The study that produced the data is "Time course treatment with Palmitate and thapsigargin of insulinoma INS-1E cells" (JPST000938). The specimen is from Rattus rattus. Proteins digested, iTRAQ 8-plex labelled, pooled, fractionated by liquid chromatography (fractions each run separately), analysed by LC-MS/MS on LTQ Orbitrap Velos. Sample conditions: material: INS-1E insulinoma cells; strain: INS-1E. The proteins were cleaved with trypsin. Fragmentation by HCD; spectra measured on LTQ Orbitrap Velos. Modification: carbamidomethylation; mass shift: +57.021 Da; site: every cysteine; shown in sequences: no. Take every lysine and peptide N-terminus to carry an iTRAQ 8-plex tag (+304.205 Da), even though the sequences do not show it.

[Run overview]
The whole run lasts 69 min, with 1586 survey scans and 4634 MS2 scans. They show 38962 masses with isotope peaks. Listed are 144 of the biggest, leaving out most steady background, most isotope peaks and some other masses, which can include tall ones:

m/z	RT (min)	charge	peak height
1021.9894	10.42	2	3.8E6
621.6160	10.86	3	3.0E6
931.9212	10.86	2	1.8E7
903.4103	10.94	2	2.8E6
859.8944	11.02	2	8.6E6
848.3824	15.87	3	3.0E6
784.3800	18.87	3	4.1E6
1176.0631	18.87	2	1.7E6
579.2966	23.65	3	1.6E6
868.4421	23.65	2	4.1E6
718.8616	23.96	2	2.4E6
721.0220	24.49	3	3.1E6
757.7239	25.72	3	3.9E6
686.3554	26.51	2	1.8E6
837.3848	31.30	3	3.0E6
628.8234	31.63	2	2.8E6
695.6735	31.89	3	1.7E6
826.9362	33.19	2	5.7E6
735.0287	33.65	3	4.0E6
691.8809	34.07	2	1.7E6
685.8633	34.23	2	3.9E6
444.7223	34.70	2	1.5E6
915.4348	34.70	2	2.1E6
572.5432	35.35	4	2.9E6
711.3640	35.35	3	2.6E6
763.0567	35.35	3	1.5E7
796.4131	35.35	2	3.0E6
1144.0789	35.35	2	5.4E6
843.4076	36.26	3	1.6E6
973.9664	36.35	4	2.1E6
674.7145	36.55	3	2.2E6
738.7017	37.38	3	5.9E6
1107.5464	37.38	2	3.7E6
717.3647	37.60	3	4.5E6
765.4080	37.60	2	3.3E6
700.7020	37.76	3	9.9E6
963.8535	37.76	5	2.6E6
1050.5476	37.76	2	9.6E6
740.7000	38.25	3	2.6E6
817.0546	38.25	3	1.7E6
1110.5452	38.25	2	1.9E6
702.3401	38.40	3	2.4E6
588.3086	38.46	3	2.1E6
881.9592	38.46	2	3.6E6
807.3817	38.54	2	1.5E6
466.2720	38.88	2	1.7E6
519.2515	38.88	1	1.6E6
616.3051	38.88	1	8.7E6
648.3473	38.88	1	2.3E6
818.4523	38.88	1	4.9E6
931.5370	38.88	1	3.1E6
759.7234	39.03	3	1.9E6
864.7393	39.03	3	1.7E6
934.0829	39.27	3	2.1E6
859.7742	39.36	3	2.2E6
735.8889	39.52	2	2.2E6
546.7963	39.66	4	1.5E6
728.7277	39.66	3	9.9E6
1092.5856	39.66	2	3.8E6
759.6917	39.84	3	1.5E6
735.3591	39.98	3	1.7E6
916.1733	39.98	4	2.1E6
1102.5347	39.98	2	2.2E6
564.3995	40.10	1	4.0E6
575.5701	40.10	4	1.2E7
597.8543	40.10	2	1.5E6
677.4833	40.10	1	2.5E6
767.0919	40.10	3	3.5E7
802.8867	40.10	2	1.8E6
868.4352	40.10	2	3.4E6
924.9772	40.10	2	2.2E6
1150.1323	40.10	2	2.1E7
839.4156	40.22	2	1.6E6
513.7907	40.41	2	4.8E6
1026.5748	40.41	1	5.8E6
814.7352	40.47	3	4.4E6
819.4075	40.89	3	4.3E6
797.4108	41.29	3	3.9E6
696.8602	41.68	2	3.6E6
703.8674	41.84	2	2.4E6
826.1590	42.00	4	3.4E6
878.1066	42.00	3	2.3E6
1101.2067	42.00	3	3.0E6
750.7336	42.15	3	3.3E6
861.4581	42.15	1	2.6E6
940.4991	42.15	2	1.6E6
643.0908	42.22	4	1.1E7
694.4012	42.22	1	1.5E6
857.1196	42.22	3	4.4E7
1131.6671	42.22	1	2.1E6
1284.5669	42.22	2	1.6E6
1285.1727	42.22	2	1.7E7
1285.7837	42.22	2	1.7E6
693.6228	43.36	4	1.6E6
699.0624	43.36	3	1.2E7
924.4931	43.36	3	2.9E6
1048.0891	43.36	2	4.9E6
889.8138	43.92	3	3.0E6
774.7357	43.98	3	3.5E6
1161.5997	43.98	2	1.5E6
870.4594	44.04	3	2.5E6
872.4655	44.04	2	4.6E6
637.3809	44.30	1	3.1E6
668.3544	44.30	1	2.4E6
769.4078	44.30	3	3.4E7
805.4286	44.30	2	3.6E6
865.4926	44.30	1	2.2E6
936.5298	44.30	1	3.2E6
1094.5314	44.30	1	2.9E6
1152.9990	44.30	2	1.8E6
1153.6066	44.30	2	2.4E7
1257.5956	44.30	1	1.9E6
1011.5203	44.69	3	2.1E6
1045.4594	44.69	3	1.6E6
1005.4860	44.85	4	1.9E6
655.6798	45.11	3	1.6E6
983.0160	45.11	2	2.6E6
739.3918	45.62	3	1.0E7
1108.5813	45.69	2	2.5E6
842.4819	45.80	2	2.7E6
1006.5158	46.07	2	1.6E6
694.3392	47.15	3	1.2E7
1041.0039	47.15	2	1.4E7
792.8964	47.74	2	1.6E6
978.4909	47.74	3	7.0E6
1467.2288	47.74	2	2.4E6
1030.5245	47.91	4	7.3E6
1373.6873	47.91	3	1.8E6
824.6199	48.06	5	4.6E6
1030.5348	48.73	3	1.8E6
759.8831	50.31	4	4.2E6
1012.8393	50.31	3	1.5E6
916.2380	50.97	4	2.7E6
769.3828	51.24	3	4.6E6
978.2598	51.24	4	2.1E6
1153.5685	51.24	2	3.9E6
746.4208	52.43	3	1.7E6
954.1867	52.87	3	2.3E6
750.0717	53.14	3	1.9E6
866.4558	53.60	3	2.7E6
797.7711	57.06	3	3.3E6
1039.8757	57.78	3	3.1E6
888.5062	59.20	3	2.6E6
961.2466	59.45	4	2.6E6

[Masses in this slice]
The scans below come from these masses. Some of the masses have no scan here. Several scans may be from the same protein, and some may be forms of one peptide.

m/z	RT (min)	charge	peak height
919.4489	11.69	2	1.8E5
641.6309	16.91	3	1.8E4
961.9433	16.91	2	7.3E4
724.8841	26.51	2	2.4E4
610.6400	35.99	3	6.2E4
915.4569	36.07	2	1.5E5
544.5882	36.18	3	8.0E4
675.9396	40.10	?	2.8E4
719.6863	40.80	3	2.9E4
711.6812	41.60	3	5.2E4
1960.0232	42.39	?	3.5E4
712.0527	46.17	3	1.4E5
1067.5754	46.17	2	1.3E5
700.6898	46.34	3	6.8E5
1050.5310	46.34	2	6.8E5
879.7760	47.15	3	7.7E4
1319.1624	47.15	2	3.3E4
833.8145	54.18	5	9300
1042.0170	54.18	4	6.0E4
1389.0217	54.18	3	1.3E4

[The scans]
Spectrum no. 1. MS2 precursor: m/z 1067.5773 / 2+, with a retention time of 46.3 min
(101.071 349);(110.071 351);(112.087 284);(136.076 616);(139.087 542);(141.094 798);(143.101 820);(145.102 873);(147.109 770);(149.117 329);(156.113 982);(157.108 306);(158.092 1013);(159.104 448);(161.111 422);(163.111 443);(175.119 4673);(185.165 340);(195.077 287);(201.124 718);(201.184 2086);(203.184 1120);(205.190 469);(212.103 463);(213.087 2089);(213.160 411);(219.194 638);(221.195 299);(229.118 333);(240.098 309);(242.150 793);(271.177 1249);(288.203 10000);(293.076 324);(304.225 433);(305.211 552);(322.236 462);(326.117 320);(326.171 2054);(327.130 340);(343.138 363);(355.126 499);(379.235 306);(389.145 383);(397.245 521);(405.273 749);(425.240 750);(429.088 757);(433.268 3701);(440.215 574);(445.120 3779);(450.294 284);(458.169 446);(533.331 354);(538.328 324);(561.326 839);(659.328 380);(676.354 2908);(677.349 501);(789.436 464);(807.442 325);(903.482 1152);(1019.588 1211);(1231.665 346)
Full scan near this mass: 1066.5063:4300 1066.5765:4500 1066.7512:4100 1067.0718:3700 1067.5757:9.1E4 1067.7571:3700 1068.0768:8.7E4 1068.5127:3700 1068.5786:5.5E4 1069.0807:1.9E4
Peak assignments:
m/z 175.119: y1
m/z 288.203: y2
m/z 807.442: y6
m/z 1019.588: y8
m/z 1231.665: y10
m/z 433.268: b1
m/z 561.326: b2
m/z 676.354: b3
m/z 789.436: b4
m/z 903.482: b5
m/z 157.108: y1-H2O
m/z 158.092: y1-NH3
m/z 271.177: y2-NH3
m/z 659.328: b3-NH3
m/z 405.273: a1
m/z 533.331: a2
m/z 185.165: internal LV-CO
m/z 201.124: internal DL-CO
m/z 212.103: internal NP
m/z 213.087: internal PD
m/z 213.160: internal LV
m/z 229.118: internal DL
m/z 242.150: internal LQ
m/z 326.171: internal PDL
m/z 327.130: internal NPD
m/z 425.240: internal PDLV
m/z 440.215: internal DLNP
m/z 538.328: internal PDLVL
m/z 101.071: immonium Q
m/z 112.087: immonium R-NH3
m/z 136.076: immonium Y
m/z 305.211: tag ion
m/z 677.349: b3 13C
Proposed peptides: {"QQDLNPDLVLQYDIR": "high, 99%"}
Protein: DNA polymerase alpha catalytic subunit (Pola1, O89042, Rattus norvegicus)

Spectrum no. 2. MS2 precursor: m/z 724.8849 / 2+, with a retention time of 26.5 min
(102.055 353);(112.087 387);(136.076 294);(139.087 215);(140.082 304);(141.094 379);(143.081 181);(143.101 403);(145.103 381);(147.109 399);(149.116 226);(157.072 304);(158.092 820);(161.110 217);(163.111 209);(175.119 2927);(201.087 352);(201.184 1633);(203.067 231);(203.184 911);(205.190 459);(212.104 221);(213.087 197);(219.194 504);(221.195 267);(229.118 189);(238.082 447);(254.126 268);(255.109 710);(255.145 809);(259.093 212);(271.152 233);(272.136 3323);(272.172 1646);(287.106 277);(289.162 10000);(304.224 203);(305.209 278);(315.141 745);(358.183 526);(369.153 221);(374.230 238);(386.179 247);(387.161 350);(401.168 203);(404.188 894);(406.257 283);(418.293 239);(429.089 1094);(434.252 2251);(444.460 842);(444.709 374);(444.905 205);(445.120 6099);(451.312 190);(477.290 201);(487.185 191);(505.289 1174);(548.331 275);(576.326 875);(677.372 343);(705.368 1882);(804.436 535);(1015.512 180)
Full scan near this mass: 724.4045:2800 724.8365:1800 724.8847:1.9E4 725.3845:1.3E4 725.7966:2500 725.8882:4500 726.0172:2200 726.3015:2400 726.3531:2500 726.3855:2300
Peak assignments:
m/z 175.119: y1
m/z 289.162: y2
m/z 404.188: y3
m/z 1015.512: y9
m/z 434.252: b1
m/z 505.289: b2
m/z 576.326: b3
m/z 705.368: b4
m/z 804.436: b5
m/z 158.092: y1-NH3
m/z 271.152: y2-H2O
m/z 272.136: y2-NH3
m/z 386.179: y3-H2O
m/z 387.161: y3-NH3
m/z 406.257: a1
m/z 477.290: a2
m/z 548.331: a3
m/z 677.372: a4
m/z 143.081: internal AA
m/z 201.087: internal AE
m/z 229.118: internal EV
m/z 102.055: immonium E
m/z 112.087: immonium R-NH3
m/z 305.209: tag ion
Proposed peptides: {"EAAEVLQN(+0.98)NR": "high, 99%"}
Protein: Charged multivesicular body protein 2A (Ube2m, A0A8I5ZYZ8, Rattus norvegicus)

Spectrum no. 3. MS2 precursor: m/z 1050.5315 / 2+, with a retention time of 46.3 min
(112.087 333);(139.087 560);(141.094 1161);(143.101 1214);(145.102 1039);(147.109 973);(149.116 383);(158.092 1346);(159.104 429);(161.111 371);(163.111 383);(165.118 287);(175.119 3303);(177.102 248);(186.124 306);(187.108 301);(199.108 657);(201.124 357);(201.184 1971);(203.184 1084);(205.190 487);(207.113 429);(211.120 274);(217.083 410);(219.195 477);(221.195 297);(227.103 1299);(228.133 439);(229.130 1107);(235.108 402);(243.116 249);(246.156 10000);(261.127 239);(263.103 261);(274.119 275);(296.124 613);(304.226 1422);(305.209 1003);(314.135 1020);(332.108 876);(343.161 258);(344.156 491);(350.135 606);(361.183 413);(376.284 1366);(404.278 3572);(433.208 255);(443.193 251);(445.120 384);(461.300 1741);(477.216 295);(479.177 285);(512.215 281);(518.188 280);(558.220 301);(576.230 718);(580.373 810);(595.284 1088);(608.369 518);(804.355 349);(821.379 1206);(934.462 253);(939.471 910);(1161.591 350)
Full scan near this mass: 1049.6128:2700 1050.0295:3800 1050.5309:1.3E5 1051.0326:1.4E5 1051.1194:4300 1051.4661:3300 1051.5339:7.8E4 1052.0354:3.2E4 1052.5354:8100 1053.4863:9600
Peak assignments:
m/z 175.119: y1
m/z 246.156: y2
m/z 361.183: y3
m/z 595.284: y5
m/z 821.379: y7
m/z 934.462: y8
m/z 1161.591: y10
m/z 404.278: b1
m/z 461.300: b2
m/z 608.369: b3
m/z 939.471: b6
m/z 158.092: y1-NH3
m/z 229.130: y2-NH3
m/z 344.156: y3-NH3
m/z 804.355: y7-NH3
m/z 376.284: a1
m/z 580.373: a3
m/z 199.108: internal PE-CO
m/z 207.113: internal FS-CO
m/z 217.083: internal SE
m/z 227.103: internal PE
m/z 228.133: internal IN
m/z 235.108: internal FS
m/z 263.103: internal FD
m/z 296.124: internal PES-H2O
m/z 314.135: internal PES
m/z 332.108: internal SED
m/z 343.161: internal DIN
m/z 350.135: internal SFD
m/z 479.177: internal FSED
m/z 576.230: internal PESFD
m/z 112.087: immonium R-NH3
m/z 305.209: tag ion
Proposed peptides: {"VGFSEDINLPESFDAR": "high, 99%"}
Protein: Cathepsin B (Ctsb, P00787, Rattus norvegicus)

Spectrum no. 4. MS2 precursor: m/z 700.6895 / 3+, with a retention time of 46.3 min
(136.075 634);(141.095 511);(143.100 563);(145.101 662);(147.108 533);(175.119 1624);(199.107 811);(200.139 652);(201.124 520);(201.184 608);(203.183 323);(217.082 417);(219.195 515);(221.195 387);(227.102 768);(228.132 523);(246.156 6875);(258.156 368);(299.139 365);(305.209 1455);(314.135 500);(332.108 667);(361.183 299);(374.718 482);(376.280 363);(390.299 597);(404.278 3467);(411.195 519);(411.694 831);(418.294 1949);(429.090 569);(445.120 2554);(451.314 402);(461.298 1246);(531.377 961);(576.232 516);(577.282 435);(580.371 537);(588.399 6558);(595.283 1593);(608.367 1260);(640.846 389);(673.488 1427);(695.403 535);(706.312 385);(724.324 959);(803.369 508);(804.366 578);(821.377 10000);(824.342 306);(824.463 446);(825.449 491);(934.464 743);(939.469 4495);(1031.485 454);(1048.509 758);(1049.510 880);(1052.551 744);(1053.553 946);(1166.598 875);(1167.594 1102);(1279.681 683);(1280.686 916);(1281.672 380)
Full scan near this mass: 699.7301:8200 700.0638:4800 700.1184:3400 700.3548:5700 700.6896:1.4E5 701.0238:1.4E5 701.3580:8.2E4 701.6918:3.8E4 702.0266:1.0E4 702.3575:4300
The same neutral mass as scan 3, at another charge and at about the same time. The peaks in common include that scan's b3, b6, y1, y2, y3, y5, y7 and y8.
Peak assignments:
m/z 175.119: y1
m/z 246.156: y2
m/z 361.183: y3
m/z 595.283: y5
m/z 724.324: y6
m/z 821.377: y7
m/z 411.195: y7++
m/z 934.464: y8
m/z 1048.509: y9
m/z 404.278: b1
m/z 461.298: b2
m/z 608.367: b3
m/z 695.403: b4
m/z 939.469: b6
m/z 1052.551: b7
m/z 1166.598: b8
m/z 1279.681: b9
m/z 706.312: y6-H2O
m/z 803.369: y7-H2O
m/z 1031.485: y9-NH3
m/z 376.280: a1
m/z 580.371: a3
m/z 199.107: internal PE-CO
m/z 200.139: internal IN-CO
m/z 217.082: internal SE
m/z 227.102: internal PE
m/z 228.132: internal IN
m/z 314.135: internal PES
m/z 332.108: internal SED
m/z 576.232: internal PESFD
m/z 305.209: tag ion
m/z 1049.510: y9 13C
m/z 1053.553: b7 13C
m/z 1167.594: b8 13C
m/z 1280.686: b9 13C
m/z 1281.672: b9 13C2
Proposed peptides: {"VGFSEDINLPESFDAR": "high, 99%"}
Protein: Cathepsin B (Ctsb, P00787, Rattus norvegicus)

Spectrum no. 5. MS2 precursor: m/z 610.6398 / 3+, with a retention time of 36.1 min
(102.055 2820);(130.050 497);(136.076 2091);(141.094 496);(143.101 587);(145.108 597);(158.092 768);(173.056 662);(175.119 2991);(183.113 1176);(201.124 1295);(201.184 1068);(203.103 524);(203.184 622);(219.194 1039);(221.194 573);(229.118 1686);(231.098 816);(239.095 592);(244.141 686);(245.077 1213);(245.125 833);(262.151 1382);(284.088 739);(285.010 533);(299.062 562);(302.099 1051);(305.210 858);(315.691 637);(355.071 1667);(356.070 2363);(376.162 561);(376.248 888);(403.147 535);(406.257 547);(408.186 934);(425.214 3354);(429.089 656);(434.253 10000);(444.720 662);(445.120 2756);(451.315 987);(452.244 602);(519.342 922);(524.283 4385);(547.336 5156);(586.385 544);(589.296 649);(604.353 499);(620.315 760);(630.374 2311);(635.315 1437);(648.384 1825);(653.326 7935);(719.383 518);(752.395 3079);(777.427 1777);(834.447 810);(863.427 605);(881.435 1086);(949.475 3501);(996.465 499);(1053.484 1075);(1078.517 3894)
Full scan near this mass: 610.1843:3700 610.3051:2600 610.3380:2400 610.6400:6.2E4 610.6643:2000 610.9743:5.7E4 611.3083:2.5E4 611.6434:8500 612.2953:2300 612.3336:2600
Peak assignments:
m/z 175.119: y1
m/z 262.151: y2
m/z 425.214: y3
m/z 524.283: y4
m/z 653.326: y5
m/z 752.395: y6
m/z 881.435: y7
m/z 996.465: y8
m/z 1053.484: y9
m/z 434.253: b1
m/z 547.336: b2
m/z 648.384: b3
m/z 777.427: b4
m/z 834.447: b5
m/z 949.475: b6
m/z 1078.517: b7
m/z 158.092: y1-NH3
m/z 244.141: y2-H2O
m/z 245.125: y2-NH3
m/z 408.186: y3-NH3
m/z 635.315: y5-H2O
m/z 863.427: y7-H2O
m/z 630.374: b3-H2O
m/z 406.257: a1
m/z 519.342: a2
m/z 173.056: internal GD
m/z 201.124: internal EV-CO
m/z 203.103: internal TE-CO
m/z 229.118: internal EV
m/z 231.098: internal TE
m/z 245.077: internal DE
m/z 284.088: internal EGD-H2O
m/z 302.099: internal EGD
m/z 403.147: internal TEGD
m/z 102.055: immonium E
m/z 136.076: immonium Y
m/z 305.210: tag ion
Proposed peptides: {"EITEGDEVEVYSR": "high, 99%"}
Protein: FMR1 autosomal homolog 2 (Fxr2, A0A8J8YNR6, Rattus norvegicus)

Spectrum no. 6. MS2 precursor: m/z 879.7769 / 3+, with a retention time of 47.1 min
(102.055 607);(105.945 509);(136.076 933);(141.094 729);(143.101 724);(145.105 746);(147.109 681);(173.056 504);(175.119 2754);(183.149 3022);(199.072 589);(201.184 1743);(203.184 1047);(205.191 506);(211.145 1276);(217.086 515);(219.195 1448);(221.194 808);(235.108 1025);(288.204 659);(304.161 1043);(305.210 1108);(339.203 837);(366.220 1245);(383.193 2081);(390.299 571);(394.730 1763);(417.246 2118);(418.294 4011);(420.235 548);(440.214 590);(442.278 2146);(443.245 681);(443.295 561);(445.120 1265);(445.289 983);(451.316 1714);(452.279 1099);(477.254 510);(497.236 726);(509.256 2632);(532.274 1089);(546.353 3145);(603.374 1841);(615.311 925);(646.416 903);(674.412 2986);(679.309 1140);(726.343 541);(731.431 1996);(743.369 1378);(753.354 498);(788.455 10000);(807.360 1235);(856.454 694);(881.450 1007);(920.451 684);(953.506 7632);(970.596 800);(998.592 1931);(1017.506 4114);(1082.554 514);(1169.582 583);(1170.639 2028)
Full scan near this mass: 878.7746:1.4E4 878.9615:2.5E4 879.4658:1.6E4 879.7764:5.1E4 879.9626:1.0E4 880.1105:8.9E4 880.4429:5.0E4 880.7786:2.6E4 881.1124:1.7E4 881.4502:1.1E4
Peak assignments:
m/z 175.119: y1
m/z 304.161: y2
m/z 417.246: y3
m/z 532.274: y4
m/z 679.309: y5
m/z 807.360: y6
m/z 920.451: y7
m/z 1017.506: y8
m/z 509.256: y8++
m/z 418.294: b1
m/z 546.353: b2
m/z 603.374: b3
m/z 674.412: b4
m/z 731.431: b5
m/z 788.455: b6
m/z 998.592: b8
m/z 1170.639: b10
m/z 615.311: y5-CH4SO
m/z 743.369: y6-CH4SO
m/z 856.454: y7-CH4SO
m/z 953.506: y8-CH4SO
m/z 477.254: y8-CH4SO++
m/z 1082.554: y9-CH4SO
m/z 1169.582: y10-CH4SO
m/z 390.299: a1
m/z 646.416: a4
m/z 970.596: a8
m/z 173.056: internal GD
m/z 183.149: internal PL-CO
m/z 211.145: internal PL
m/z 235.108: internal FS
m/z 339.203: internal PLQ
m/z 383.193: internal PLGD
m/z 102.055: immonium E
m/z 305.210: tag ion
Proposed peptides: {"LQGAGGPLGDFSSEPLQM(+15.99)DLER": "high, 99%"}
Protein: DENN domain containing 1A (Dennd1a, A0ABK0LPF5, Rattus norvegicus)

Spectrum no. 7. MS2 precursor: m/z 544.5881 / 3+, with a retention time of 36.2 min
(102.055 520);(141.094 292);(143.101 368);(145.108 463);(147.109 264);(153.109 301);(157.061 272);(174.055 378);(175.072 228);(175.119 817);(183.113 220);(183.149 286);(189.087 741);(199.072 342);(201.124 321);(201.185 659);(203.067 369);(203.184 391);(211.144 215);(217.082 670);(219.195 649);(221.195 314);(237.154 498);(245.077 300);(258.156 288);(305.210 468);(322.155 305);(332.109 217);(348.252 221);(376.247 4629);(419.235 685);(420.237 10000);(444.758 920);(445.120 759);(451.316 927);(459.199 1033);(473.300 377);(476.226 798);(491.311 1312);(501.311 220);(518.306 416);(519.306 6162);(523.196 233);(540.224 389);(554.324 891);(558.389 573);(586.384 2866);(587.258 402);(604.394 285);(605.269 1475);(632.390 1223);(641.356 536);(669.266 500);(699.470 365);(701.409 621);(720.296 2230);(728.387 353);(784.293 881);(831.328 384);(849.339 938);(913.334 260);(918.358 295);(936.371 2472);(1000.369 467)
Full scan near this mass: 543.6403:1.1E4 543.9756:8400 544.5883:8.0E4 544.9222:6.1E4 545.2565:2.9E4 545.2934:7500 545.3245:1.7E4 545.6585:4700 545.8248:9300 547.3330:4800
Peak assignments:
m/z 175.119: y1
m/z 322.155: y2
m/z 540.224: y3
m/z 669.266: y4
m/z 784.293: y5
m/z 913.334: y6
m/z 1000.369: y7
m/z 420.237: b1
m/z 519.306: b2
m/z 632.390: b3
m/z 258.156: y2-CH4SO
m/z 476.226: y3-CH4SO
m/z 523.196: y3-NH3
m/z 605.269: y4-CH4SO
m/z 720.296: y5-CH4SO
m/z 849.339: y6-CH4SO
m/z 936.371: y7-CH4SO
m/z 701.409: b4-H2O
m/z 491.311: a2
m/z 604.394: a3
m/z 183.113: internal LS-H2O
m/z 189.087: internal SE-CO
m/z 199.072: internal SE-H2O
m/z 201.124: internal LS
m/z 217.082: internal SE
m/z 245.077: internal ED
m/z 332.109: internal SED
m/z 102.055: immonium E
m/z 305.210: tag ion
Proposed peptides: {"DVLSEDEW(+31.99)M(+15.99)R": "fairly high, 90%"}
Protein: Secretogranin-2 (Scg2, P10362, Rattus norvegicus)

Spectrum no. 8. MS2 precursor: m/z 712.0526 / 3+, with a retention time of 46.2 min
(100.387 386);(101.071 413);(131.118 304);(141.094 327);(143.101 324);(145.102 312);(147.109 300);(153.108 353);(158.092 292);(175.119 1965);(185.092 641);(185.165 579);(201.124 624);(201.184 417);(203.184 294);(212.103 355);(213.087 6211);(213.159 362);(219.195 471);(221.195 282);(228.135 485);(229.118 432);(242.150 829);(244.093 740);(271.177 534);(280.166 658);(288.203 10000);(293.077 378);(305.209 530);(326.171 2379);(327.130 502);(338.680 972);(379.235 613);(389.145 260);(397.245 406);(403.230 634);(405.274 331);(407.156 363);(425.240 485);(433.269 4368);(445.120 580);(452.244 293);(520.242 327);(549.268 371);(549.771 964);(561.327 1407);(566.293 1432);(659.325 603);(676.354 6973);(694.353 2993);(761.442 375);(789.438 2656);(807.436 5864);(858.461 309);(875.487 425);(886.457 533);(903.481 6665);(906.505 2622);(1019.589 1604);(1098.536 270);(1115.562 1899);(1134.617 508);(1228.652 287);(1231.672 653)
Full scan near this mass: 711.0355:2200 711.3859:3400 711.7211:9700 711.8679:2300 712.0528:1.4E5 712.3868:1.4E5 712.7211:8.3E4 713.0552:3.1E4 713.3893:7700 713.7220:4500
The same neutral mass as scan 1, at another charge and at about the same time. The peaks in common include that scan's b3, b4, b5, y1, y2, y6, y8 and y10.
Peak assignments:
m/z 175.119: y1
m/z 288.203: y2
m/z 403.230: y3
m/z 566.293: y4
m/z 694.353: y5
m/z 807.436: y6
m/z 906.505: y7
m/z 1019.589: y8
m/z 1134.617: y9
m/z 1231.672: y10
m/z 433.269: b1
m/z 561.327: b2
m/z 676.354: b3
m/z 789.438: b4
m/z 903.481: b5
m/z 1115.562: b7
m/z 1228.652: b8
m/z 158.092: y1-NH3
m/z 271.177: y2-NH3
m/z 549.268: y4-NH3
m/z 659.325: b3-NH3
m/z 886.457: b5-NH3
m/z 1098.536: b7-NH3
m/z 405.274: a1
m/z 761.442: a4
m/z 875.487: a5
m/z 185.092: internal PD-CO
m/z 185.165: internal LV-CO
m/z 201.124: internal DL-CO
m/z 212.103: internal NP
m/z 213.087: internal PD
m/z 213.159: internal LV
m/z 228.135: internal LN
m/z 229.118: internal DL
m/z 242.150: internal LQ
m/z 244.093: internal QD
m/z 326.171: internal PDL
m/z 327.130: internal NPD
m/z 407.156: internal QYD
m/z 425.240: internal PDLV
m/z 520.242: internal LQYD
m/z 101.071: immonium Q
m/z 305.209: tag ion
Proposed peptides: {"QQDLNPDLVLQYDIR": "high, 99%"}
Protein: DNA polymerase alpha catalytic subunit (Pola1, O89042, Rattus norvegicus)

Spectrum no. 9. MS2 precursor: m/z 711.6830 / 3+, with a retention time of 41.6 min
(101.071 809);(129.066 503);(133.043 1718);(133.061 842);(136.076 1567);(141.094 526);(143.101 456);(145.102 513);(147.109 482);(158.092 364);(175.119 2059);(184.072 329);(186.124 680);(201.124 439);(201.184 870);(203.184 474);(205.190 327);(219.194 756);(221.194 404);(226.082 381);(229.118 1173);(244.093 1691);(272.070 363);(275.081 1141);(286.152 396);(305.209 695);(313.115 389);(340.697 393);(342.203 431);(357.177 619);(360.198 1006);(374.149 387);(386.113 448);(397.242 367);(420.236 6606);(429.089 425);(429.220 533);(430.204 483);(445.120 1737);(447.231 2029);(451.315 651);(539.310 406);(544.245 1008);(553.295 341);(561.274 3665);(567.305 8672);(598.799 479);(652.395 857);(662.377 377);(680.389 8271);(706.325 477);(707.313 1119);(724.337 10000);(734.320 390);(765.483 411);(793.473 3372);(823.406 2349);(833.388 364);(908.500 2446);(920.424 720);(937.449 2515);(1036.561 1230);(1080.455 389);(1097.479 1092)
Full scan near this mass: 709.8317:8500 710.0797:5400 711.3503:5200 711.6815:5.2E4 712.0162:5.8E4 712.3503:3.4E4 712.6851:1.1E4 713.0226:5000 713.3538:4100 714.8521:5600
Peak assignments:
m/z 175.119: y1
m/z 360.198: y3
m/z 447.231: y4
m/z 561.274: y5
m/z 724.337: y6
m/z 823.406: y7
m/z 937.449: y8
m/z 1097.479: y9
m/z 420.236: b1
m/z 567.305: b2
m/z 680.389: b3
m/z 793.473: b4
m/z 908.500: b5
m/z 1036.561: b6
m/z 158.092: y1-NH3
m/z 286.152: y2-NH3
m/z 429.220: y4-H2O
m/z 430.204: y4-NH3
m/z 544.245: y5-NH3
m/z 706.325: y6-H2O
m/z 707.313: y6-NH3
m/z 920.424: y8-NH3
m/z 1080.455: y9-NH3
m/z 662.377: b3-H2O
m/z 539.310: a2
m/z 652.395: a3
m/z 765.483: a4
m/z 201.124: internal LD-CO
m/z 229.118: internal LD
m/z 244.093: internal DQ
m/z 275.081: internal CN
m/z 342.203: internal ILD
m/z 357.177: internal LDQ
m/z 374.149: internal CNV
m/z 101.071: immonium Q
m/z 133.043: immonium C(cam)
m/z 136.076: immonium Y
m/z 305.209: tag ion
Proposed peptides: {"N(+0.98)FILDQCNVYNSGQR": "high, 99%"}
Protein: Heterogeneous nuclear ribonucleoprotein U-like protein 2 (Hnrnpul2, A6HZV0, Rattus norvegicus)

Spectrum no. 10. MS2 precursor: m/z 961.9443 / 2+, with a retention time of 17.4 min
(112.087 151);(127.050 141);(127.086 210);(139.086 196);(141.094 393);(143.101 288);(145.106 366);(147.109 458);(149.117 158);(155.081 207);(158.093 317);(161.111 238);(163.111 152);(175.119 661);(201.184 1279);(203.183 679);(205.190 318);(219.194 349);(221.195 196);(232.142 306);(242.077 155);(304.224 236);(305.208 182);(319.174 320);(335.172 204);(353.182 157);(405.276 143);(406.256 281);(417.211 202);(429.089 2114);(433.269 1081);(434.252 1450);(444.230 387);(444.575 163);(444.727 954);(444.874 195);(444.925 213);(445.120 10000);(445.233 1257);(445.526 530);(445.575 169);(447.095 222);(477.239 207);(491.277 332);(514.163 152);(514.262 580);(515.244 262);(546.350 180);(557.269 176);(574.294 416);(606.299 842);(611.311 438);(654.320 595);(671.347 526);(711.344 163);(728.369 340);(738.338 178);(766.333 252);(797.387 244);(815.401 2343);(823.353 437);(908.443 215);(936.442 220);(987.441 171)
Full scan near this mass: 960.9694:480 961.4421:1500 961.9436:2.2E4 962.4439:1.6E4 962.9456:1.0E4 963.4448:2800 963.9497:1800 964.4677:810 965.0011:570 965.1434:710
Peak assignments:
m/z 175.119: y1
m/z 232.142: y2
m/z 319.174: y3
m/z 477.239: y5
m/z 574.294: y6
m/z 671.347: y7
m/z 728.369: y8
m/z 815.401: y9
m/z 987.441: y11
m/z 434.252: b1
m/z 491.277: b2
m/z 606.299: b3
m/z 766.333: b4
m/z 823.353: b5
m/z 936.442: b6
m/z 158.093: y1-NH3
m/z 557.269: y6-NH3
m/z 654.320: y7-NH3
m/z 711.344: y8-NH3
m/z 797.387: y9-H2O
m/z 406.256: a1
m/z 738.338: a4
m/z 908.443: a6
m/z 353.182: internal PPGT
m/z 112.087: immonium R-NH3
m/z 305.208: tag ion
Proposed peptides: {"EGDCGLGDSGPPGTSGR": "high, 99%"}
Protein: Carboxypeptidase D (Cpd, Q9JHW1, Rattus norvegicus)

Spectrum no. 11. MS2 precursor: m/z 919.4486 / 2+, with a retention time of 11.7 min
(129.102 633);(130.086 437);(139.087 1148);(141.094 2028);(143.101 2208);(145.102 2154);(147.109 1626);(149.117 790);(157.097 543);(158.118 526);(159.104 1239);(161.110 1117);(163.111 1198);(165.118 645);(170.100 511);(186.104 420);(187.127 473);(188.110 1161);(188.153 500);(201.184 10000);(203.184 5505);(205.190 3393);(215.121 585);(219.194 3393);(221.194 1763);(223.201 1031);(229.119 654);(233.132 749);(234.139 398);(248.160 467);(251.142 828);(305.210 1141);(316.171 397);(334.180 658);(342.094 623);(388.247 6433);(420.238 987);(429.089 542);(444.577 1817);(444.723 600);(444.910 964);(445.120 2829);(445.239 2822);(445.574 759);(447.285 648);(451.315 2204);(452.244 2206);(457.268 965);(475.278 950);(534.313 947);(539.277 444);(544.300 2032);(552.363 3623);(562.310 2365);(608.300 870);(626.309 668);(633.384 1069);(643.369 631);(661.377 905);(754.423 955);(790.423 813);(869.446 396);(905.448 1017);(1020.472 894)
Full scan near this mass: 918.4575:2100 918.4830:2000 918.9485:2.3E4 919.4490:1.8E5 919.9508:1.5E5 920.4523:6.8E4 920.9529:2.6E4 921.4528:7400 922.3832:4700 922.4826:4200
Peak assignments:
m/z 451.315: y1
m/z 552.363: y2
m/z 754.423: y4
m/z 869.446: y5
m/z 452.244: b1
m/z 539.277: b2
m/z 626.309: b3
m/z 475.278: b2-CH4SO
m/z 562.310: b3-CH4SO
m/z 608.300: b3-H2O
m/z 661.377: b4-CH4SO
m/z 790.423: b5-CH4SO
m/z 905.448: b6-CH4SO
m/z 1020.472: b7-CH4SO
m/z 305.210: tag ion
Proposed peptides: {"M(+15.99)SSVEDDSDTK": "fairly high, 90%"}
Protein: Scaffold attachment factor B1 (Safb, O88453, Rattus norvegicus)

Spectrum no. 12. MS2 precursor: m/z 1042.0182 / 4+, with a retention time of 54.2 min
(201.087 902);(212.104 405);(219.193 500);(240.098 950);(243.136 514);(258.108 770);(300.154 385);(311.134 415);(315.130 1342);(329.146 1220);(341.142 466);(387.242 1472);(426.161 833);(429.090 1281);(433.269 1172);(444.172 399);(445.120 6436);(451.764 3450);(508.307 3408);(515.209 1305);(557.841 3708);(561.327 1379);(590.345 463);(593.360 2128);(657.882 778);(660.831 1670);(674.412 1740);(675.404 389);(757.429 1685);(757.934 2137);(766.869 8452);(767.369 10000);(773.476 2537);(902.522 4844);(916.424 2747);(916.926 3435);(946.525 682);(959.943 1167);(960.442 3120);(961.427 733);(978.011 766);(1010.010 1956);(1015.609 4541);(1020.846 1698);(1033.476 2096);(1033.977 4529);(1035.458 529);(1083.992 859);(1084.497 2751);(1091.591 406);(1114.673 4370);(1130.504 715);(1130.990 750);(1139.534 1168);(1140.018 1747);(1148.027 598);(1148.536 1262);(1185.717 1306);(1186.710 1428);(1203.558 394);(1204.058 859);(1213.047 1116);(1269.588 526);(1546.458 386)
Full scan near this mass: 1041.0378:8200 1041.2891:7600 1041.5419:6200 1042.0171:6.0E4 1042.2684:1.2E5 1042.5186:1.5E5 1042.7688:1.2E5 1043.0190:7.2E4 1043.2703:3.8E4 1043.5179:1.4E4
Peak assignments:
m/z 946.525: y7
m/z 660.831: y10++
m/z 766.869: y12++
m/z 916.424: y15++
m/z 959.943: y16++
m/z 1033.476: y17++
m/z 1083.992: y18++
m/z 1148.027: y19++
m/z 433.269: b1
m/z 561.327: b2
m/z 674.412: b3
m/z 773.476: b4
m/z 902.522: b5
m/z 1015.609: b6
m/z 1114.673: b7
m/z 1185.717: b8
m/z 1203.558: y20-H2O++
m/z 300.154: internal VAE
m/z 311.134: internal AEQ-H2O
m/z 315.130: internal QAD
m/z 329.146: internal AEQ
m/z 444.172: internal EQAD
m/z 675.404: b3 13C
m/z 767.369: y12++ 13C
m/z 916.926: y15++ 13C
m/z 1033.977: y17++ 13C
m/z 1148.536: y19++ 13C
m/z 1186.710: b8 13C
m/z 1204.058: y20-H2O++ 13C
Proposed peptides: {"QQLVELVAEQADLEQTFSPSDPDCVDRLLQCTR": "high, 99%"}
Protein: Apoptosis inhibitor 5 (Api5, B1WC49, Rattus norvegicus)

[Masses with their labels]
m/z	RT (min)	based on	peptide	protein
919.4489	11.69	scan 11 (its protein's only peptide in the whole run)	M(+15.99)SSVEDDSDTK	Safb (rests on one peptide)
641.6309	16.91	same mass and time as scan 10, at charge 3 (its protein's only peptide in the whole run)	EGDCGLGDSGPPGTSGR	Cpd (rests on one peptide)
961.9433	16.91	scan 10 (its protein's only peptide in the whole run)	EGDCGLGDSGPPGTSGR	Cpd (rests on one peptide)
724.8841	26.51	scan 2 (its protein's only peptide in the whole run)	EAAEVLQN(+0.98)NR	Ube2m (rests on one peptide)
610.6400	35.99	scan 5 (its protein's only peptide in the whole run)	EITEGDEVEVYSR	Fxr2 (rests on one peptide)
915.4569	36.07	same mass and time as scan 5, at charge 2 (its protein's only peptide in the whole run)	EITEGDEVEVYSR	Fxr2 (rests on one peptide)
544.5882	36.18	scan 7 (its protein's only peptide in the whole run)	DVLSEDEW(+31.99)M(+15.99)R	Scg2 (rests on one peptide)
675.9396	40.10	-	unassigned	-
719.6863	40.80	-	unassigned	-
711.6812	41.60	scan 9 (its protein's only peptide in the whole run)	N(+0.98)FILDQCNVYNSGQR	Hnrnpul2 (rests on one peptide)
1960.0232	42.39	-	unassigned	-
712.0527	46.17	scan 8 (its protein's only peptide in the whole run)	QQDLNPDLVLQYDIR	Pola1 (rests on one peptide)
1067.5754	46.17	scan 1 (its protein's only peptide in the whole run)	QQDLNPDLVLQYDIR	Pola1 (rests on one peptide)
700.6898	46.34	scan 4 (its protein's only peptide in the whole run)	VGFSEDINLPESFDAR	Ctsb (rests on one peptide)
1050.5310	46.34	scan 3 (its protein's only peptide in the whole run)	VGFSEDINLPESFDAR	Ctsb (rests on one peptide)
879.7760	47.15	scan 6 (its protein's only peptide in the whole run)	LQGAGGPLGDFSSEPLQM(+15.99)DLER	Dennd1a (rests on one peptide)
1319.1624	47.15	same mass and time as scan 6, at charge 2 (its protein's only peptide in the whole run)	LQGAGGPLGDFSSEPLQM(+15.99)DLER	Dennd1a (rests on one peptide)
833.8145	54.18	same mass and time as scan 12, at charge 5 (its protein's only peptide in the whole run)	QQLVELVAEQADLEQTFSPSDPDCVDRLLQCTR	Api5 (rests on one peptide)
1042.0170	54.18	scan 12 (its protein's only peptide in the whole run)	QQLVELVAEQADLEQTFSPSDPDCVDRLLQCTR	Api5 (rests on one peptide)
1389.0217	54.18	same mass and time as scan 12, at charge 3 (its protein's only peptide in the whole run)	QQLVELVAEQADLEQTFSPSDPDCVDRLLQCTR	Api5 (rests on one peptide)